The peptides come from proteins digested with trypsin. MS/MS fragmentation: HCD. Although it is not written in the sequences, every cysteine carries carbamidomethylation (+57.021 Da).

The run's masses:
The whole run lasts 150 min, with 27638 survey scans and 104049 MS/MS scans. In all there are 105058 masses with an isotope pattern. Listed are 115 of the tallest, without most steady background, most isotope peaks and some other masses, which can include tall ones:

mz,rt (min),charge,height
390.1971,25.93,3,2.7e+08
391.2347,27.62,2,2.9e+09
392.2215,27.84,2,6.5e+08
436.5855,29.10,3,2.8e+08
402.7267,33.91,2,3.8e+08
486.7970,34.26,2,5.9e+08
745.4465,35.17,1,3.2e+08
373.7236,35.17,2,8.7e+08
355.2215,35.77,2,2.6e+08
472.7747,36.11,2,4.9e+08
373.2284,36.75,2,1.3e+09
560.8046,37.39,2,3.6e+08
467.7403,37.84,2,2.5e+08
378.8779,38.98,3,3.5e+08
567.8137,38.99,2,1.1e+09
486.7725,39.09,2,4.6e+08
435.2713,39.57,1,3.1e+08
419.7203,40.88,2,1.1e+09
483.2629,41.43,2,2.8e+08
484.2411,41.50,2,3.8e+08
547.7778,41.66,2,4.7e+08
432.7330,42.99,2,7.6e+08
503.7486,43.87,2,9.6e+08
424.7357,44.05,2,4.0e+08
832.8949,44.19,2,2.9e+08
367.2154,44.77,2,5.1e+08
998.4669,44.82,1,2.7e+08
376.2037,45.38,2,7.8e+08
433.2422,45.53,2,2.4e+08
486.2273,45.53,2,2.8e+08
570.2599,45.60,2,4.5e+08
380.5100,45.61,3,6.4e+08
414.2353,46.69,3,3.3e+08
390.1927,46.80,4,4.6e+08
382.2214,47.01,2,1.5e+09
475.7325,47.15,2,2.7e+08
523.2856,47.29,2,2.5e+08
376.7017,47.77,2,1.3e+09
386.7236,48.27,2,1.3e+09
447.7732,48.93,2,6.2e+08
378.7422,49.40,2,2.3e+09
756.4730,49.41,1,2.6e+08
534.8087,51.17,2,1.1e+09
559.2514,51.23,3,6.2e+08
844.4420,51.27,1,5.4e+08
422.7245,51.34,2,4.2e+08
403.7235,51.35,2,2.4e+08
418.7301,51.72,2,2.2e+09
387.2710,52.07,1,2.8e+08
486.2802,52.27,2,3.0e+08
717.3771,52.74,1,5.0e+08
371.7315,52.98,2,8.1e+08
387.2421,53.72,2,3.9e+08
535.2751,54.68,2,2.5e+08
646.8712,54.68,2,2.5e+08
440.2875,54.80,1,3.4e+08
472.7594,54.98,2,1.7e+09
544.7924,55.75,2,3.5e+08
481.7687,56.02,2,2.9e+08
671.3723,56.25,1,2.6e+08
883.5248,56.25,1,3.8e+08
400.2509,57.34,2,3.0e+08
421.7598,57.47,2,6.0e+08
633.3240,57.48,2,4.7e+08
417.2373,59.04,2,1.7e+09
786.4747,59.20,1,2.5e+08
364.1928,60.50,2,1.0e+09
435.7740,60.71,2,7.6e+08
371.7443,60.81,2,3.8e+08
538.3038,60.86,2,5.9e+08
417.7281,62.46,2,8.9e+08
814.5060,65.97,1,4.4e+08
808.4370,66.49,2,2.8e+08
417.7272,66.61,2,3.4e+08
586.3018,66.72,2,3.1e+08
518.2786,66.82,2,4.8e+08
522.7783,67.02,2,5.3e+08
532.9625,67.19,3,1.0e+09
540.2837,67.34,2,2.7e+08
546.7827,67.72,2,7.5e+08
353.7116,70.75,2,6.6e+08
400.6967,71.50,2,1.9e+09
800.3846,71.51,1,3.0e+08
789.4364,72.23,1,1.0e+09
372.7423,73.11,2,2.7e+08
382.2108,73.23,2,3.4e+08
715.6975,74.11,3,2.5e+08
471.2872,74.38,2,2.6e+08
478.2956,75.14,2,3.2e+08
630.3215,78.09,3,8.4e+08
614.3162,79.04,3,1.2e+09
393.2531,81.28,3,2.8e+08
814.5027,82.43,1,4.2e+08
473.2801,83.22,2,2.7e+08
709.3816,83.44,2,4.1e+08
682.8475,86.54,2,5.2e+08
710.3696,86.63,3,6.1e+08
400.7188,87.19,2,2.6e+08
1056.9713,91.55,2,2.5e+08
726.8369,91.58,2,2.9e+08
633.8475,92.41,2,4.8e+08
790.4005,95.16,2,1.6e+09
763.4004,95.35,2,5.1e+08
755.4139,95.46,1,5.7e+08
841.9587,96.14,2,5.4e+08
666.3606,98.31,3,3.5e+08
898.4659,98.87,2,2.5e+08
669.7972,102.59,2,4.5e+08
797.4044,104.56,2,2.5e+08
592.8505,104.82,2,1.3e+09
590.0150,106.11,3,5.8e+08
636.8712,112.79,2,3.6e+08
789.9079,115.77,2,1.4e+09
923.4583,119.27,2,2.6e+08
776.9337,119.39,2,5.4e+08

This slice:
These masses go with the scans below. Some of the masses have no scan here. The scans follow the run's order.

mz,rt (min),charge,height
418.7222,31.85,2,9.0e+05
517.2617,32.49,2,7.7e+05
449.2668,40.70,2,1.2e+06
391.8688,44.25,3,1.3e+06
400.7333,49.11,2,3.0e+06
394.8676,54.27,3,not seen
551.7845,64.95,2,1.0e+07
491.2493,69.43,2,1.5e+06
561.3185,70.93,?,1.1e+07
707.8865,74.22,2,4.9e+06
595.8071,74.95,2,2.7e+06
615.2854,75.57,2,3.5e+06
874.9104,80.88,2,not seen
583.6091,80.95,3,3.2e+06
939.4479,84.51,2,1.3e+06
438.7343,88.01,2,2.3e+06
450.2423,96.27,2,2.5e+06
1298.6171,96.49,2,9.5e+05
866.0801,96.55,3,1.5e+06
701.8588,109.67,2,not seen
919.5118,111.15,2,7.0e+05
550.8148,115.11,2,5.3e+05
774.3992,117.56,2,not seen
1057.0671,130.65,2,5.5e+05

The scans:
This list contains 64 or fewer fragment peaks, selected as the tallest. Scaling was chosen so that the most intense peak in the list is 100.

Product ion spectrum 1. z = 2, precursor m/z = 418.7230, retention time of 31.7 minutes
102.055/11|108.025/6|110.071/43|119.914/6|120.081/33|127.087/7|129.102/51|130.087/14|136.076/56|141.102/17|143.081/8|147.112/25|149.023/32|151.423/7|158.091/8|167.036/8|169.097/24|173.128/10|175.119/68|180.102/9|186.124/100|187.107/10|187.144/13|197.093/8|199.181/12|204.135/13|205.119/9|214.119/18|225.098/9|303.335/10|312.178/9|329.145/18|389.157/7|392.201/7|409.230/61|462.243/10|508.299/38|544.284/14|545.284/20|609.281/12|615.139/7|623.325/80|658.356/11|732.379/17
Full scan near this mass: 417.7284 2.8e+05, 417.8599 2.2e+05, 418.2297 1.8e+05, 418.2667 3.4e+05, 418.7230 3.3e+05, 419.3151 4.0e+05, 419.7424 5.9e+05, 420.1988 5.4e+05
Ion assignments: nothing assigned
ID: no confident match

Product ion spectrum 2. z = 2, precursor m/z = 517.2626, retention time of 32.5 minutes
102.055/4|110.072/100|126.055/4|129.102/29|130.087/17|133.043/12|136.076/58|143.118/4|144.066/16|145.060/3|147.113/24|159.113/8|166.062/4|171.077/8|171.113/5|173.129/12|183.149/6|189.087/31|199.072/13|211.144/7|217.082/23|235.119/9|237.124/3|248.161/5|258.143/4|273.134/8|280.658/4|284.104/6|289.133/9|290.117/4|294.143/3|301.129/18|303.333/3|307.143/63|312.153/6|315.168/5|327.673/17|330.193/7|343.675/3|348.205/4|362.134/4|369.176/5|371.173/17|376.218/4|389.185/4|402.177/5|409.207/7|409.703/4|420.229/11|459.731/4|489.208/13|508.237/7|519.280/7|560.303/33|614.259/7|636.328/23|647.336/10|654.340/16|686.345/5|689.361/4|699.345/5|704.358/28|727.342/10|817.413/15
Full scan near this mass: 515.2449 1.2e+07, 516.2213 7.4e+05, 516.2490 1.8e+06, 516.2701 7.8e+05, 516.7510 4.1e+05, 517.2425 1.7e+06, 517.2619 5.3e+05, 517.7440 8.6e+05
Ion assignments: 147.113 = y1 +K | 248.161 = y2 +T | 376.218 = y4 +GA | 560.303 = y6 +PS | 280.658 = y6 2+ | 647.336 = y7 +S | 704.358 = y8 +G | 217.082 = b2 +ES | 129.102 = y1-H2O | 130.087 = y1-NH3 | 315.168 = y7-H2O 2+ | 686.345 = y8-H2O | 343.675 = y8-H2O 2+ | 199.072 = b2-H2O | 312.153 = b3-H2O | 369.176 = b4-H2O | 102.055 = a1 | 189.087 = a2 | 258.143 = internal-SLG
ID: ESLGSPSGATK (0.99)

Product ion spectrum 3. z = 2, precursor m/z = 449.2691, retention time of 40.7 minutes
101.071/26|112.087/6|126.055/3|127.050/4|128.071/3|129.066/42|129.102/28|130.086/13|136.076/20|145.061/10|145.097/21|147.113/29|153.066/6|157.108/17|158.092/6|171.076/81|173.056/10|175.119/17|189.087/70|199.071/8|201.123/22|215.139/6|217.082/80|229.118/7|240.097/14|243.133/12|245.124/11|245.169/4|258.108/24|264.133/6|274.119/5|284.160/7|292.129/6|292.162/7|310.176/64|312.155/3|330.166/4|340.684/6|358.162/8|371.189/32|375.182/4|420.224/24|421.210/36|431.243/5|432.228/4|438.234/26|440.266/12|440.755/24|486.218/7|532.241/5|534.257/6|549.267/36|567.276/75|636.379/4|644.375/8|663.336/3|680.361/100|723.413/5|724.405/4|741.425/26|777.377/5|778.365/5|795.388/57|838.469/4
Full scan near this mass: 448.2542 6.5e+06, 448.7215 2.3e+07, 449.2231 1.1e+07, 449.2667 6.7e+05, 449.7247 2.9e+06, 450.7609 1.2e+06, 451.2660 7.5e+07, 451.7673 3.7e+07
Ion assignments: 175.119 = y1 +R | 644.375 = y6 | 741.425 = y7 +P | 636.379 = b6 | 723.413 = b7 +S | 157.108 = y1-H2O | 158.092 = y1-NH3 | 245.124 = y2-NH3 | 724.405 = y7-NH3 | 440.266 = p-H2O 2+ | 440.755 = p-NH3 2+ | 112.087 = imm R-NH3
ID: RPPVSVSR (0.75)

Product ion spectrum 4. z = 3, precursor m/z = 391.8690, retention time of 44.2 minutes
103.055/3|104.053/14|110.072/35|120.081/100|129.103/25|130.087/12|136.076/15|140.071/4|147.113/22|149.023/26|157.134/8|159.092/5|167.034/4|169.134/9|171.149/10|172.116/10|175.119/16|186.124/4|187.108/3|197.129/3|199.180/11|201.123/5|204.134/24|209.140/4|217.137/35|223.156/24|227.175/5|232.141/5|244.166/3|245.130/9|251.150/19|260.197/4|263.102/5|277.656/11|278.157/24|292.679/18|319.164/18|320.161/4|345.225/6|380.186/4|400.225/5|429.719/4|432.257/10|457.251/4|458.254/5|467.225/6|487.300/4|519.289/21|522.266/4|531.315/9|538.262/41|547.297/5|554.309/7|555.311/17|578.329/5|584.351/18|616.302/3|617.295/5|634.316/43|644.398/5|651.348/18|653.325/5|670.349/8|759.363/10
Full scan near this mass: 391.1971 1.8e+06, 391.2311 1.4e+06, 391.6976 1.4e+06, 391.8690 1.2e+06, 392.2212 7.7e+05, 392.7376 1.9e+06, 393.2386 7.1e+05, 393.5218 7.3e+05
Ion assignments: nothing assigned
ID: no peptide assigned

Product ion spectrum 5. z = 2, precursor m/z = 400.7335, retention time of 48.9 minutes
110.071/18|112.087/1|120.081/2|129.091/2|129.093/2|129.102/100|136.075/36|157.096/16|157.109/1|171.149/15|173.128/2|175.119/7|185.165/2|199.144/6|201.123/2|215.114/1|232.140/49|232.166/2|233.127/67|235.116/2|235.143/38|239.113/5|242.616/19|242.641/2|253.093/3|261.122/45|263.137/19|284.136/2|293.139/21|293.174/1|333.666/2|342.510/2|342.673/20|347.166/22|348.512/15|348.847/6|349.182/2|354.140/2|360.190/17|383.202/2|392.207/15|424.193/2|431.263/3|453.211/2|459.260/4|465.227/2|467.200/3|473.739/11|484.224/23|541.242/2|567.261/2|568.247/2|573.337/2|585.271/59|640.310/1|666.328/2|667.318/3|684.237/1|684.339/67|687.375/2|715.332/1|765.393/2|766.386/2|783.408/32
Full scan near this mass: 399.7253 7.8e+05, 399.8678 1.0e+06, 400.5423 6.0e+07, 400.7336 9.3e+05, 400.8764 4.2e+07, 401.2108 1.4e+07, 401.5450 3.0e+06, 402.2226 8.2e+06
Ion assignments: nothing assigned
ID: no reliable match

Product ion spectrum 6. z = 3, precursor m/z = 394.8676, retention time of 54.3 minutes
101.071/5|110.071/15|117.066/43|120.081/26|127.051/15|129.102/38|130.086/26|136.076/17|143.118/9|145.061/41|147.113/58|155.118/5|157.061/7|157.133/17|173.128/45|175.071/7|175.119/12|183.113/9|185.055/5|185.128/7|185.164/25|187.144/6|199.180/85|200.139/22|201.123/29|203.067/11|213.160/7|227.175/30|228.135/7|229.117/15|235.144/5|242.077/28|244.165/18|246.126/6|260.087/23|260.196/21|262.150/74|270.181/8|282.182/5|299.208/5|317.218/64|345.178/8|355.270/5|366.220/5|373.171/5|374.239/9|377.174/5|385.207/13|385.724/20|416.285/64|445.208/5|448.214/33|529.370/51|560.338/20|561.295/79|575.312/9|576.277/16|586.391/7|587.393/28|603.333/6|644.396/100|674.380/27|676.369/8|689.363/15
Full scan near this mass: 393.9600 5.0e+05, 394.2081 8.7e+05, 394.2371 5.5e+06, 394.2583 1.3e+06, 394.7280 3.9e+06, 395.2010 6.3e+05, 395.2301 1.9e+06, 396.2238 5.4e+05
Ion assignments: nothing assigned
ID: no reliable match

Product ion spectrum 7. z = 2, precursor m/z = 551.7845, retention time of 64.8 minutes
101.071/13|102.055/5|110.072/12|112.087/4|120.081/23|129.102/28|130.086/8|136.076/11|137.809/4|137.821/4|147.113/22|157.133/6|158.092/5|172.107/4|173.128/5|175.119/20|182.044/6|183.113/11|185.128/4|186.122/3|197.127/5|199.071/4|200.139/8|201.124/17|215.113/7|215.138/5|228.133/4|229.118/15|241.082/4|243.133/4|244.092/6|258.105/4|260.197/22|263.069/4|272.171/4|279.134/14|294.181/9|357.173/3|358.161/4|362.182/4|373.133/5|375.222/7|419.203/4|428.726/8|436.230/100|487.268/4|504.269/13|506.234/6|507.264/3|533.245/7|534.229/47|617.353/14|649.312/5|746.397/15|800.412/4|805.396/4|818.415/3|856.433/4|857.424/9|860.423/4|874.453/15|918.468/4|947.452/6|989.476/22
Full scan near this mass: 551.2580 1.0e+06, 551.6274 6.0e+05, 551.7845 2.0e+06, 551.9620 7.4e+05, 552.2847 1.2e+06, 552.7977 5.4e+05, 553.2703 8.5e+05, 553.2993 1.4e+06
Ion assignments: 147.113 = y1 +K | 260.197 = y2 +L | 375.222 = y3 +D | 504.269 = y4 +E | 617.353 = y5 +I | 746.397 = y6 +E | 874.453 = y7 +Q | 989.476 = y8 +D | 229.118 = b2 +LD | 357.173 = b3 +Q | 129.102 = y1-H2O | 130.086 = y1-NH3 | 856.433 = y7-H2O | 857.424 = y7-NH3 | 428.726 = y7-H2O 2+ | 201.124 = a2 | 358.161 = internal-IED | 373.133 = internal-DQE | 101.071 = imm Q | 102.055 = imm E
ID: LDQEIEDLK (0.99)

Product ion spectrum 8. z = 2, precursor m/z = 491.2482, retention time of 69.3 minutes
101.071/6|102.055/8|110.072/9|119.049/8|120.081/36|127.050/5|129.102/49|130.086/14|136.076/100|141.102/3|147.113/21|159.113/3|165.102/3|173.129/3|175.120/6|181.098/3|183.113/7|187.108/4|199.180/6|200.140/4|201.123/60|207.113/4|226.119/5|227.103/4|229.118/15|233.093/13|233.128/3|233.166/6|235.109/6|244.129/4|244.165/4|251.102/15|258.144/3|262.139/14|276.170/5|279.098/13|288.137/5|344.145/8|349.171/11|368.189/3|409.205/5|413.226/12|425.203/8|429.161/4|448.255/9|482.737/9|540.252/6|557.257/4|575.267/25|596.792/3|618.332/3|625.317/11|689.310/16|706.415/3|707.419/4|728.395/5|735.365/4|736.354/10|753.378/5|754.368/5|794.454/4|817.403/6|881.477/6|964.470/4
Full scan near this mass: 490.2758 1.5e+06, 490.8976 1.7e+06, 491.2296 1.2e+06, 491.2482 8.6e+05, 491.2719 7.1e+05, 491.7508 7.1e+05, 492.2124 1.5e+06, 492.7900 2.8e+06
Ion assignments: 147.113 = y1 +K | 262.139 = y2 +D | 425.203 = y3 +Y | 625.317 = y5 +SL | 753.378 = y6 +Q | 229.118 = b2 +DL | 129.102 = y1-H2O | 130.086 = y1-NH3 | 244.129 = y2-H2O | 735.365 = y6-H2O | 736.354 = y6-NH3 | 368.189 = y6-H2O 2+ | 201.123 = a2 | 482.737 = p-NH3 2+ | 251.102 = internal-YD-CO | 279.098 = internal-YD | 101.071 = imm Q | 136.076 = imm Y
ID: DLQSLYDK (0.98)

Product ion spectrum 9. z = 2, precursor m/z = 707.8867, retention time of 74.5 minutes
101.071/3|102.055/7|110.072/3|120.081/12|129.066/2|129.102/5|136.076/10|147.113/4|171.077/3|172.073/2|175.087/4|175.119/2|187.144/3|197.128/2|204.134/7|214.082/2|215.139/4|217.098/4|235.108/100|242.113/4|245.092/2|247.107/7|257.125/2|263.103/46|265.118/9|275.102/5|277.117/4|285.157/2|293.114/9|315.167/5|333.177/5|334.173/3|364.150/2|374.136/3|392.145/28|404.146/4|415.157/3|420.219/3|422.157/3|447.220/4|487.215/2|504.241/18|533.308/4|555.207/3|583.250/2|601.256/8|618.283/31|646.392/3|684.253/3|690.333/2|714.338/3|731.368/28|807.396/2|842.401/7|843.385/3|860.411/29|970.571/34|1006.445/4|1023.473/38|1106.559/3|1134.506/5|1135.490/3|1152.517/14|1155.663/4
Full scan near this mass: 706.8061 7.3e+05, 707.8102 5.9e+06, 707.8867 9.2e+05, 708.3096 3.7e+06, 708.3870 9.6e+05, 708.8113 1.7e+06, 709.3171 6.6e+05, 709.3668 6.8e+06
Ion assignments: 175.119 = y1 +R | 420.219 = y4 +SAS | 533.308 = y5 +L | 646.392 = y6 +L | 970.571 = y9 +PNL | 1155.663 = y11 +GQ | 171.077 = b2-H2O | 242.113 = b3-H2O | 101.071 = imm Q
ID: TSAGQPNLLLSASR (0.75)

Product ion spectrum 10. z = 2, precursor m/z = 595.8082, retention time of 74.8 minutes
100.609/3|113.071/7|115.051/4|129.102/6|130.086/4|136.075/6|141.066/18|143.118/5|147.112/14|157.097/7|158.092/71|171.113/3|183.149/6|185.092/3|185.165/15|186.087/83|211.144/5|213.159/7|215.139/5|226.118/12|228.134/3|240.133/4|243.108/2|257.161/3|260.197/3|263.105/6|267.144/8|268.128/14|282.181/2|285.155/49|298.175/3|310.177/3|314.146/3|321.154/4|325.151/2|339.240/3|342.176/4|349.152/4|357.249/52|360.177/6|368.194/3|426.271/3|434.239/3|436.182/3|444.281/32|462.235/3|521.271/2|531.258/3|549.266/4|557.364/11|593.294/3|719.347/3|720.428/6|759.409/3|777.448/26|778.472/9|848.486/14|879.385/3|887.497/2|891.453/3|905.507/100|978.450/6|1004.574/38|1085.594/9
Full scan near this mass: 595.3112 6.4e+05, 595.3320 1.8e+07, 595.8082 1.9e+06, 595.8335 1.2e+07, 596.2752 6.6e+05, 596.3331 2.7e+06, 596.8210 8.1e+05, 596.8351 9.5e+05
Ion assignments: 147.112 = y1 +K | 310.177 = y2 +Y | 879.385 = y6 | 978.450 = y7 +V | 213.159 = b2 +LV | 426.271 = b4 +VN | 129.102 = y1-H2O | 130.086 = y1-NH3 | 185.165 = a2 | 136.075 = imm Y
ID: LVVNYYEYK (0.90)

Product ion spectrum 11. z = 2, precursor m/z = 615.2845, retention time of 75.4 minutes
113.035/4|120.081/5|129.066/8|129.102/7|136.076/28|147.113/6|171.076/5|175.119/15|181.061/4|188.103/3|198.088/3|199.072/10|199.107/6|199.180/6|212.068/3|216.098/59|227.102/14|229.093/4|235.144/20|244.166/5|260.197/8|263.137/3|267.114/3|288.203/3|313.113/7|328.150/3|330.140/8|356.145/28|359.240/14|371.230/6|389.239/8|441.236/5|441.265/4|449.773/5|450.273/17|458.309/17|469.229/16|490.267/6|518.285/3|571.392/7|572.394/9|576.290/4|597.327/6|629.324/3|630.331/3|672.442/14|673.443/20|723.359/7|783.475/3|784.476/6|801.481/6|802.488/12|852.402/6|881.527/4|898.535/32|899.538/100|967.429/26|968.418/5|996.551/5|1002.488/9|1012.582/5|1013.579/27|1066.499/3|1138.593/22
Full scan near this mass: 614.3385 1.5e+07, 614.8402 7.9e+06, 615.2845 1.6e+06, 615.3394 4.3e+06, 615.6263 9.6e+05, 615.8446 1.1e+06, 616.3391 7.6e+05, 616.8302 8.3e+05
Ion assignments: 175.119 = y1 +R | 576.290 = y4 +CLQ | 723.359 = y5 +F | 852.402 = y6 +E | 967.429 = y7 +D | 1066.499 = y8 +V | 263.137 = b2 +YV | 235.144 = a2 | 120.081 = imm F | 136.076 = imm Y
ID: YVDEFCLQR (0.95)

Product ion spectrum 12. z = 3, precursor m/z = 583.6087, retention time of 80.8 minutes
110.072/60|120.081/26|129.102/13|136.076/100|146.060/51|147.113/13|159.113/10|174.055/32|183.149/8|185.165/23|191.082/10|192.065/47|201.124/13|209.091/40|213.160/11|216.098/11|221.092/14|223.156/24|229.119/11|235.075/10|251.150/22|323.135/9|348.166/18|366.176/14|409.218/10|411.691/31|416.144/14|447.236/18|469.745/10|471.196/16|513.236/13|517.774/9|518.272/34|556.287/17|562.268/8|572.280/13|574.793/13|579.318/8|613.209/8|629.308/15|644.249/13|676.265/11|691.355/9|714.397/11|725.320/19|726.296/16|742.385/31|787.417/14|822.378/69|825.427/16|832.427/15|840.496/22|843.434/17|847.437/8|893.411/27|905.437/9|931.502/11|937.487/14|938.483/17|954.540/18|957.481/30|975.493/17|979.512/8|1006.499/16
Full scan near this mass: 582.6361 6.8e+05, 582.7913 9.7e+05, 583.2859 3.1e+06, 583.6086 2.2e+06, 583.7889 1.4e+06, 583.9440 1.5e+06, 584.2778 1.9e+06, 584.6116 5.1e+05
Ion assignments: 147.113 = y1 +K | 447.236 = y3 +HY | 562.268 = y4 +D | 725.320 = y5 +Y | 822.378 = y6 +P | 411.691 = y6 2+ | 893.411 = y7 +A | 1006.499 = y8 +L | 229.119 = b2 +LD | 644.249 = b6 | 129.102 = y1-H2O | 726.296 = b7-NH3 | 201.124 = a2 | 416.144 = internal-DNGE | 110.072 = imm H | 136.076 = imm Y
ID: LDNGEDVLAPYDHYK (0.99)

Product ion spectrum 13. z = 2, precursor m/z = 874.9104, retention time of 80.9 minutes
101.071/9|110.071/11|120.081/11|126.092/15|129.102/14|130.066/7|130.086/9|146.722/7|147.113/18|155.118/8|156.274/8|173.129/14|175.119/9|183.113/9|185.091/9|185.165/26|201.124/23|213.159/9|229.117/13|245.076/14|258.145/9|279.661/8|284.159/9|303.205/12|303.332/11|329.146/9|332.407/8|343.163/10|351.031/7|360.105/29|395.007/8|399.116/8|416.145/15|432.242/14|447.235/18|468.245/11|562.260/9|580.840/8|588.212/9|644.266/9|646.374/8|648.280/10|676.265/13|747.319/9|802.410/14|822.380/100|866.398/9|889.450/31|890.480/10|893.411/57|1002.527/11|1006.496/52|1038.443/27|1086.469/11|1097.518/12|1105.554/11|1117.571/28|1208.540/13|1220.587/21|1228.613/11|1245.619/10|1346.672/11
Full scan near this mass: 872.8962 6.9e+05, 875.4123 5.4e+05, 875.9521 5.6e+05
Same neutral mass as scan 12, at another charge and at about the same time. Shared peaks include scan 12's b2, y1, y3, y4, y6, y7 and y8.
Ion assignments: 147.113 = y1 +K | 447.235 = y3 +HY | 562.260 = y4 +D | 822.380 = y6 +PY | 893.411 = y7 +A | 1006.496 = y8 +L | 1105.554 = y9 +V | 1220.587 = y10 +D | 229.117 = b2 +LD | 343.163 = b3 +N | 129.102 = y1-H2O | 130.086 = y1-NH3 | 201.124 = a2 | 866.398 = p-NH3 2+ | 110.071 = imm H
ID: LDNGEDVLAPYDHYK (0.99)

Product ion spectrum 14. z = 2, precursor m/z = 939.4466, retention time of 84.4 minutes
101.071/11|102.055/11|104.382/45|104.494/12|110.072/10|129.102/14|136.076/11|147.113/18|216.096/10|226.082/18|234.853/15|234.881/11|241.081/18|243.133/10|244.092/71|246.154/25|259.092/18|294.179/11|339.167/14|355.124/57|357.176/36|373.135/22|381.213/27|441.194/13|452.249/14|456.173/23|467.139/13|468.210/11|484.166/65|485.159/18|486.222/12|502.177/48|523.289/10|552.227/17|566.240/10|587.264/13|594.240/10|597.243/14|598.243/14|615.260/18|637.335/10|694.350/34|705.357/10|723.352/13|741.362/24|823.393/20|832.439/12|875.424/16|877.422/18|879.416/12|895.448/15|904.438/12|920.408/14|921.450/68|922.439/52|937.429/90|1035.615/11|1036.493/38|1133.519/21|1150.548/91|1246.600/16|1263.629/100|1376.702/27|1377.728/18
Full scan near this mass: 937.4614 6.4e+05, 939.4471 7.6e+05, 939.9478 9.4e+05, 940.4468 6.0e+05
Ion assignments: 147.113 = y1 +K | 294.179 = y2 +F | 381.213 = y3 +S | 452.249 = y4 +A | 523.289 = y5 +A | 637.335 = y6 +N | 694.350 = y7 +G | 823.393 = y8 +E | 937.429 = y9 +N | 1036.493 = y10 +V | 1150.548 = y11 +N | 1263.629 = y12 +L | 1376.702 = y13 +I | 259.092 = b2 +EE | 373.135 = b3 +N | 502.177 = b4 +E | 615.260 = b5 +I | 129.102 = y1-H2O | 920.408 = y9-NH3 | 1133.519 = y11-NH3 | 1246.600 = y12-NH3 | 241.081 = b2-H2O | 355.124 = b3-H2O | 484.166 = b4-H2O | 102.055 = a1 | 587.264 = a5 | 216.096 = internal-EN-CO | 226.082 = internal-EN-H2O | 243.133 = internal-EI | 244.092 = internal-EN | 339.167 = internal-NEI-H2O | 357.176 = internal-NEI | 486.222 = internal-ENEI
ID: EENEILNVNEGNAASFK (0.99)

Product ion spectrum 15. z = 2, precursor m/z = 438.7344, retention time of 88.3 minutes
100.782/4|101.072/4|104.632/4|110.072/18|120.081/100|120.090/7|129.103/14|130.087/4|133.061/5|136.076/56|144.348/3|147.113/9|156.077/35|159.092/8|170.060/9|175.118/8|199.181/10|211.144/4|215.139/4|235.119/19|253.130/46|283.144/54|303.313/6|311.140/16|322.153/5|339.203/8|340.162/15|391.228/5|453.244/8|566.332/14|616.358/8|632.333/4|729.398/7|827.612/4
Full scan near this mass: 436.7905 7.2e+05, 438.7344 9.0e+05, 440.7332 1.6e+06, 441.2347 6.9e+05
Ion assignments: 156.077 = y1 +H | 253.130 = y2 +P | 340.162 = y3 +S | 453.244 = y4 +L | 566.332 = y5 +L | 729.398 = y6 +Y | 311.140 = b2 +FY | 235.119 = y2-H2O | 322.153 = y3-H2O | 283.144 = a2 | 110.072 = imm H | 120.081 = imm F | 136.076 = imm Y
ID: FYLLSPH (0.99)

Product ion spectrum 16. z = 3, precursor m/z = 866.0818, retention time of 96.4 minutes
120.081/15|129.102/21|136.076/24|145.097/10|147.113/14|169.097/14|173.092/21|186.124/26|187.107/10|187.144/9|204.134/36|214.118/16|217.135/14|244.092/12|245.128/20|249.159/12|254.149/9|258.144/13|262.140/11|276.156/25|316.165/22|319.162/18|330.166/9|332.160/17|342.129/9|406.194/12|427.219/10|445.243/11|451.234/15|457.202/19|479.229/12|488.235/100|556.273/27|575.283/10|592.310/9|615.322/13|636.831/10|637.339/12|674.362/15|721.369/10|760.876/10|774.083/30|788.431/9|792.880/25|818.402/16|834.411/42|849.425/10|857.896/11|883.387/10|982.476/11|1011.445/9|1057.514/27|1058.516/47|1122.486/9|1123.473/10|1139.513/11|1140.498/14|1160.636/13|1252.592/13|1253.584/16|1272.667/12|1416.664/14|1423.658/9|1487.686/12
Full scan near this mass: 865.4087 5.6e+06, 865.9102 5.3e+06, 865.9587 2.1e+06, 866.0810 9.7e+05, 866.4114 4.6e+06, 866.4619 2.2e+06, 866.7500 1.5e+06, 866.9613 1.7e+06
Ion assignments: 147.113 = y1 +K | 276.156 = y2 +E | 488.235 = y4 +PD | 214.118 = b2 +NV | 457.202 = b4 +DQ | 556.273 = b5 +V | 982.476 = b9 | 129.102 = y1-H2O | 258.144 = y2-H2O | 186.124 = a2 | 330.166 = internal-TVE | 342.129 = internal-PDE | 427.219 = internal-PTVE
ID: NVDQVPTVELAANEEEQEIPDEK (0.90)

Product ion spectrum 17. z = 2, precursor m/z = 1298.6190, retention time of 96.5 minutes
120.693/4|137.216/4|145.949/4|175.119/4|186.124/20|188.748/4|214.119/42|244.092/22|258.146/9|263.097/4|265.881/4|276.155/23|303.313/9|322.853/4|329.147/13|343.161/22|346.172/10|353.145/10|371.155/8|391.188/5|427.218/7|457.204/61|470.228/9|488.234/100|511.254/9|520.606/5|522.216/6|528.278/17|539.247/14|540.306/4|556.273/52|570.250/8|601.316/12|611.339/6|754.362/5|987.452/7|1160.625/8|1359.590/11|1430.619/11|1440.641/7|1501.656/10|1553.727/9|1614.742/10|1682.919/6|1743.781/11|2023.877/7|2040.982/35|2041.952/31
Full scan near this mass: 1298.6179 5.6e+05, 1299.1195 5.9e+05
The same neutral mass as scan 16, at another charge and at about the same time. Shared peaks include that scan's b2, b4, b5, y2 and y4.
Ion assignments: 276.155 = y2 +EK | 391.188 = y3 +D | 488.234 = y4 +P | 601.316 = y5 +I | 987.452 = y8 +EQE | 1359.590 = y11 +NEE | 1430.619 = y12 +A | 1501.656 = y13 +A | 1614.742 = y14 +L | 1743.781 = y15 +E | 2040.982 = y18 +PTV | 214.119 = b2 +NV | 329.147 = b3 +D | 457.204 = b4 +Q | 556.273 = b5 +V | 754.362 = b7 +PT | 258.146 = y2-H2O | 470.228 = y4-H2O | 539.247 = b5-NH3 | 186.124 = a2 | 528.278 = a5 | 244.092 = internal-DQ | 343.161 = internal-VDQ | 427.218 = internal-PTVE | 611.339 = internal-PTVELA
ID: NVDQVPTVELAANEEEQEIPDEK (0.99)

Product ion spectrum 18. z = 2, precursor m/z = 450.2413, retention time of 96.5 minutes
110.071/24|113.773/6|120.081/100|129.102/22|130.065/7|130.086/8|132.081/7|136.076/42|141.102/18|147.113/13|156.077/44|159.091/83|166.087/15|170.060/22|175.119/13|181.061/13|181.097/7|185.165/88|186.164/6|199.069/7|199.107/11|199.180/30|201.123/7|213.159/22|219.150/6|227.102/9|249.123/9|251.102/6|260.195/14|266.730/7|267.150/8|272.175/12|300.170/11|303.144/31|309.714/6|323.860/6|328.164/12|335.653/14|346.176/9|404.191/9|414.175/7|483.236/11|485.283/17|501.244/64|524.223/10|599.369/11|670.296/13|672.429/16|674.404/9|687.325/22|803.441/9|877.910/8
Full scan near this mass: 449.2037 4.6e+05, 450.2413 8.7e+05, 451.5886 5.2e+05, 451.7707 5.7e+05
Ion assignments: 156.077 = y1 +H | 303.144 = y2 +F | 404.191 = y3 +T | 501.244 = y4 +P | 687.325 = y5 +W | 213.159 = b2 +VI | 483.236 = y4-H2O | 185.165 = a2 | 181.097 = internal-PT-H2O | 199.107 = internal-PT | 249.123 = internal-TF | 272.175 = internal-IW-CO | 300.170 = internal-IW | 328.164 = internal-PTF-H2O | 346.176 = internal-PTF | 110.071 = imm H | 120.081 = imm F | 159.091 = imm W
ID: VIWPTFH (0.99)

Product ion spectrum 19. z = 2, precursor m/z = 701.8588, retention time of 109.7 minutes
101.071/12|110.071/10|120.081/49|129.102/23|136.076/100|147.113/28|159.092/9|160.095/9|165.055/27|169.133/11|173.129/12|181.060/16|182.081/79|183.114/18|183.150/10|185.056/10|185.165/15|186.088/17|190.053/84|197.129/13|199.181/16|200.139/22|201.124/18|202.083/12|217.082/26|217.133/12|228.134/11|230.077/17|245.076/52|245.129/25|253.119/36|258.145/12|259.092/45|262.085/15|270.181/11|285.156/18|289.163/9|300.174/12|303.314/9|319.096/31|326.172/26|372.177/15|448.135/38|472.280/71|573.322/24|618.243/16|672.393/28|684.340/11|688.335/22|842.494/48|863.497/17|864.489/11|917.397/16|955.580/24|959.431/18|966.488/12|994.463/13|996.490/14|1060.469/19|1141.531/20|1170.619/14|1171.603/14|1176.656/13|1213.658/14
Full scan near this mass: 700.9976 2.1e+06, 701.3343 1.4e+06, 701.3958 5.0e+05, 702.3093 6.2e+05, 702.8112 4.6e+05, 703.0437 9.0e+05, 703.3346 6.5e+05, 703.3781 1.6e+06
Ion assignments: 147.113 = y1 +K | 472.280 = y4 +PVE | 573.322 = y5 +T | 672.393 = y6 +V | 842.494 = y8 +GI | 955.580 = y9 +L | 1213.658 = y11 +EE | 190.053 = b1 +(+42.01)-M(+15.99) | 319.096 = b2 +E | 448.135 = b3 +E | 618.243 = b5 +LG | 129.102 = y1-H2O | 258.145 = y2-H2O | 270.181 = internal-GIV | 326.172 = internal-PVE | 372.177 = internal-EEL
ID: (+42.01)-M(+15.99)EELGIVTPVEK (0.99)

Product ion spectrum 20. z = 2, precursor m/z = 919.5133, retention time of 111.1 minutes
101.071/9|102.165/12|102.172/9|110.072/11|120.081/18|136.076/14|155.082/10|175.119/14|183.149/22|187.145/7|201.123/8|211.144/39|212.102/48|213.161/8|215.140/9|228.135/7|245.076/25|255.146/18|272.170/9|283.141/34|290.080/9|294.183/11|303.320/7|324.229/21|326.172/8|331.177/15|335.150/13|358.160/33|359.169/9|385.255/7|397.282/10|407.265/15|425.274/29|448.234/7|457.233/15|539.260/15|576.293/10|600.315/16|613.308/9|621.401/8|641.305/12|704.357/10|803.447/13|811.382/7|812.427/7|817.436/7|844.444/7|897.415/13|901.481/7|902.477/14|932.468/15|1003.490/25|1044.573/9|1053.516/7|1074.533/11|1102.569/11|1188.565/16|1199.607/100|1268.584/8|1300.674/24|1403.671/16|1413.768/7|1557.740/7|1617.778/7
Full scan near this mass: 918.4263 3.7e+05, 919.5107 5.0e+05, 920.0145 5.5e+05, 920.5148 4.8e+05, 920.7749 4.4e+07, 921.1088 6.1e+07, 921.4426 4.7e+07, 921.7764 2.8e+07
Ion assignments: 803.447 = y7 | 1102.569 = y10 +PSD | 1199.607 = y11 +P | 600.315 = y11 2+ | 1300.674 = y12 +T | 1413.768 = y13 +L | 215.140 = b2 +LT | 425.274 = b4 +PL | 294.183 = b3-H2O | 407.265 = b4-H2O | 621.401 = b6-H2O | 187.145 = a2 | 397.282 = a4 | 324.229 = internal-PLL
ID: LTPLLTPPSDLTAEELK (0.90)

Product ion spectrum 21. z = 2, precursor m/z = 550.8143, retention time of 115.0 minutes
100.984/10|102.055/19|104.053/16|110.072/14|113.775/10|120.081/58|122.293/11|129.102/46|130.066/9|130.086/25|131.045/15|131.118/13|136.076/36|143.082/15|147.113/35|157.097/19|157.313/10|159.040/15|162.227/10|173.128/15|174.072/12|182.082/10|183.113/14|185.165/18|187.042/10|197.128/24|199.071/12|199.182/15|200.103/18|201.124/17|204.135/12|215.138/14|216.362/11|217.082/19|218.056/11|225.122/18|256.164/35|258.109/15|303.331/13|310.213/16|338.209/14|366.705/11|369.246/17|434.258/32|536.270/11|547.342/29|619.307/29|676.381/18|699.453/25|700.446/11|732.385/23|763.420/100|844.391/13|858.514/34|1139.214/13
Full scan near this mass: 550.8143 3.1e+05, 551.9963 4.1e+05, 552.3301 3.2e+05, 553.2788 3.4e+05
Ion assignments: 147.113 = y1 +K | 434.258 = y4 +SSI | 547.342 = y5 +I | 676.381 = y6 +E | 763.420 = y7 +S | 225.122 = b2 +(-17.03)-QL | 338.209 = b3 +I | 129.102 = y1-H2O | 130.086 = y1-NH3 | 536.270 = b5-H2O | 197.128 = a2 | 310.213 = a3 | 102.055 = imm E
ID: (-17.03)-QLISEISSIK (0.99)

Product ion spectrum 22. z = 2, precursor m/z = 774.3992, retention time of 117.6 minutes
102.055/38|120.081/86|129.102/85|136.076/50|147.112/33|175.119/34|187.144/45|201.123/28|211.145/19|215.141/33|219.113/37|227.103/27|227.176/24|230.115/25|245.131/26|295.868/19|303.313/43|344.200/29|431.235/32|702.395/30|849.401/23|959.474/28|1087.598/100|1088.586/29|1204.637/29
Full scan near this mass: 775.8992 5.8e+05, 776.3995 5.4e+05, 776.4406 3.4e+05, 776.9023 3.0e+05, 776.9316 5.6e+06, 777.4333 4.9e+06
Ion assignments: nothing assigned
ID: no reliable match

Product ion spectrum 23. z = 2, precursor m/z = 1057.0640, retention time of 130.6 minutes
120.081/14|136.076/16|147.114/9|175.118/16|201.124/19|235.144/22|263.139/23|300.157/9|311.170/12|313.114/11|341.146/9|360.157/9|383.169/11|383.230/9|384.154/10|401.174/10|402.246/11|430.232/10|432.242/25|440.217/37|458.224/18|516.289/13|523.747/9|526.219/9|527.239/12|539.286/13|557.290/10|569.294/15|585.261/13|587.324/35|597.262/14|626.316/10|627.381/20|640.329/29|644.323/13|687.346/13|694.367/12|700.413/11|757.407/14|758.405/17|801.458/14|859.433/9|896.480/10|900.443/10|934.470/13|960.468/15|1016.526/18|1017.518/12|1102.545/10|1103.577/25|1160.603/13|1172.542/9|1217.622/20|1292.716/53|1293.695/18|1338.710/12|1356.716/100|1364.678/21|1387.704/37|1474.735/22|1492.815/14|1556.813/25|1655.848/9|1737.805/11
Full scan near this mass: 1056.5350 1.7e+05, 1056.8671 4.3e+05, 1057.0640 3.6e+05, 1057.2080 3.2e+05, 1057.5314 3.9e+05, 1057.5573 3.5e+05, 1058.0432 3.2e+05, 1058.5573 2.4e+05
Ion assignments: nothing assigned
ID: none found

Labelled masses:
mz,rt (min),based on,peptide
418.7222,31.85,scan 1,no label
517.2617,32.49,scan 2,ESLGSPSGATK
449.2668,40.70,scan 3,RPPVSVSR (uncertain)
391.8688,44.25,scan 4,no label
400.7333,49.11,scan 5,no label
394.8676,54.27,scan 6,no label
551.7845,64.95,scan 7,LDQEIEDLK
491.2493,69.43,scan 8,DLQSLYDK
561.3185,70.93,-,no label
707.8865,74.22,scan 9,TSAGQPNLLLSASR (uncertain)
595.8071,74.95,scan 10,LVVNYYEYK
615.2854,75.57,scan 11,YVDEFCLQR
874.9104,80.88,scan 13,LDNGEDVLAPYDHYK
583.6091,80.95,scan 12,LDNGEDVLAPYDHYK
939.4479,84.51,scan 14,EENEILNVNEGNAASFK
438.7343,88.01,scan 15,FYLLSPH
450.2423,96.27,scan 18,VIWPTFH
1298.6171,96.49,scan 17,NVDQVPTVELAANEEEQEIPDEK
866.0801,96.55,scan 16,NVDQVPTVELAANEEEQEIPDEK
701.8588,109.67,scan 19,(+42.01)-M(+15.99)EELGIVTPVEK
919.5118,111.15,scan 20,LTPLLTPPSDLTAEELK
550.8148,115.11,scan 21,(-17.03)-QLISEISSIK
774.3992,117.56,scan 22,no label
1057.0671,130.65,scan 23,no label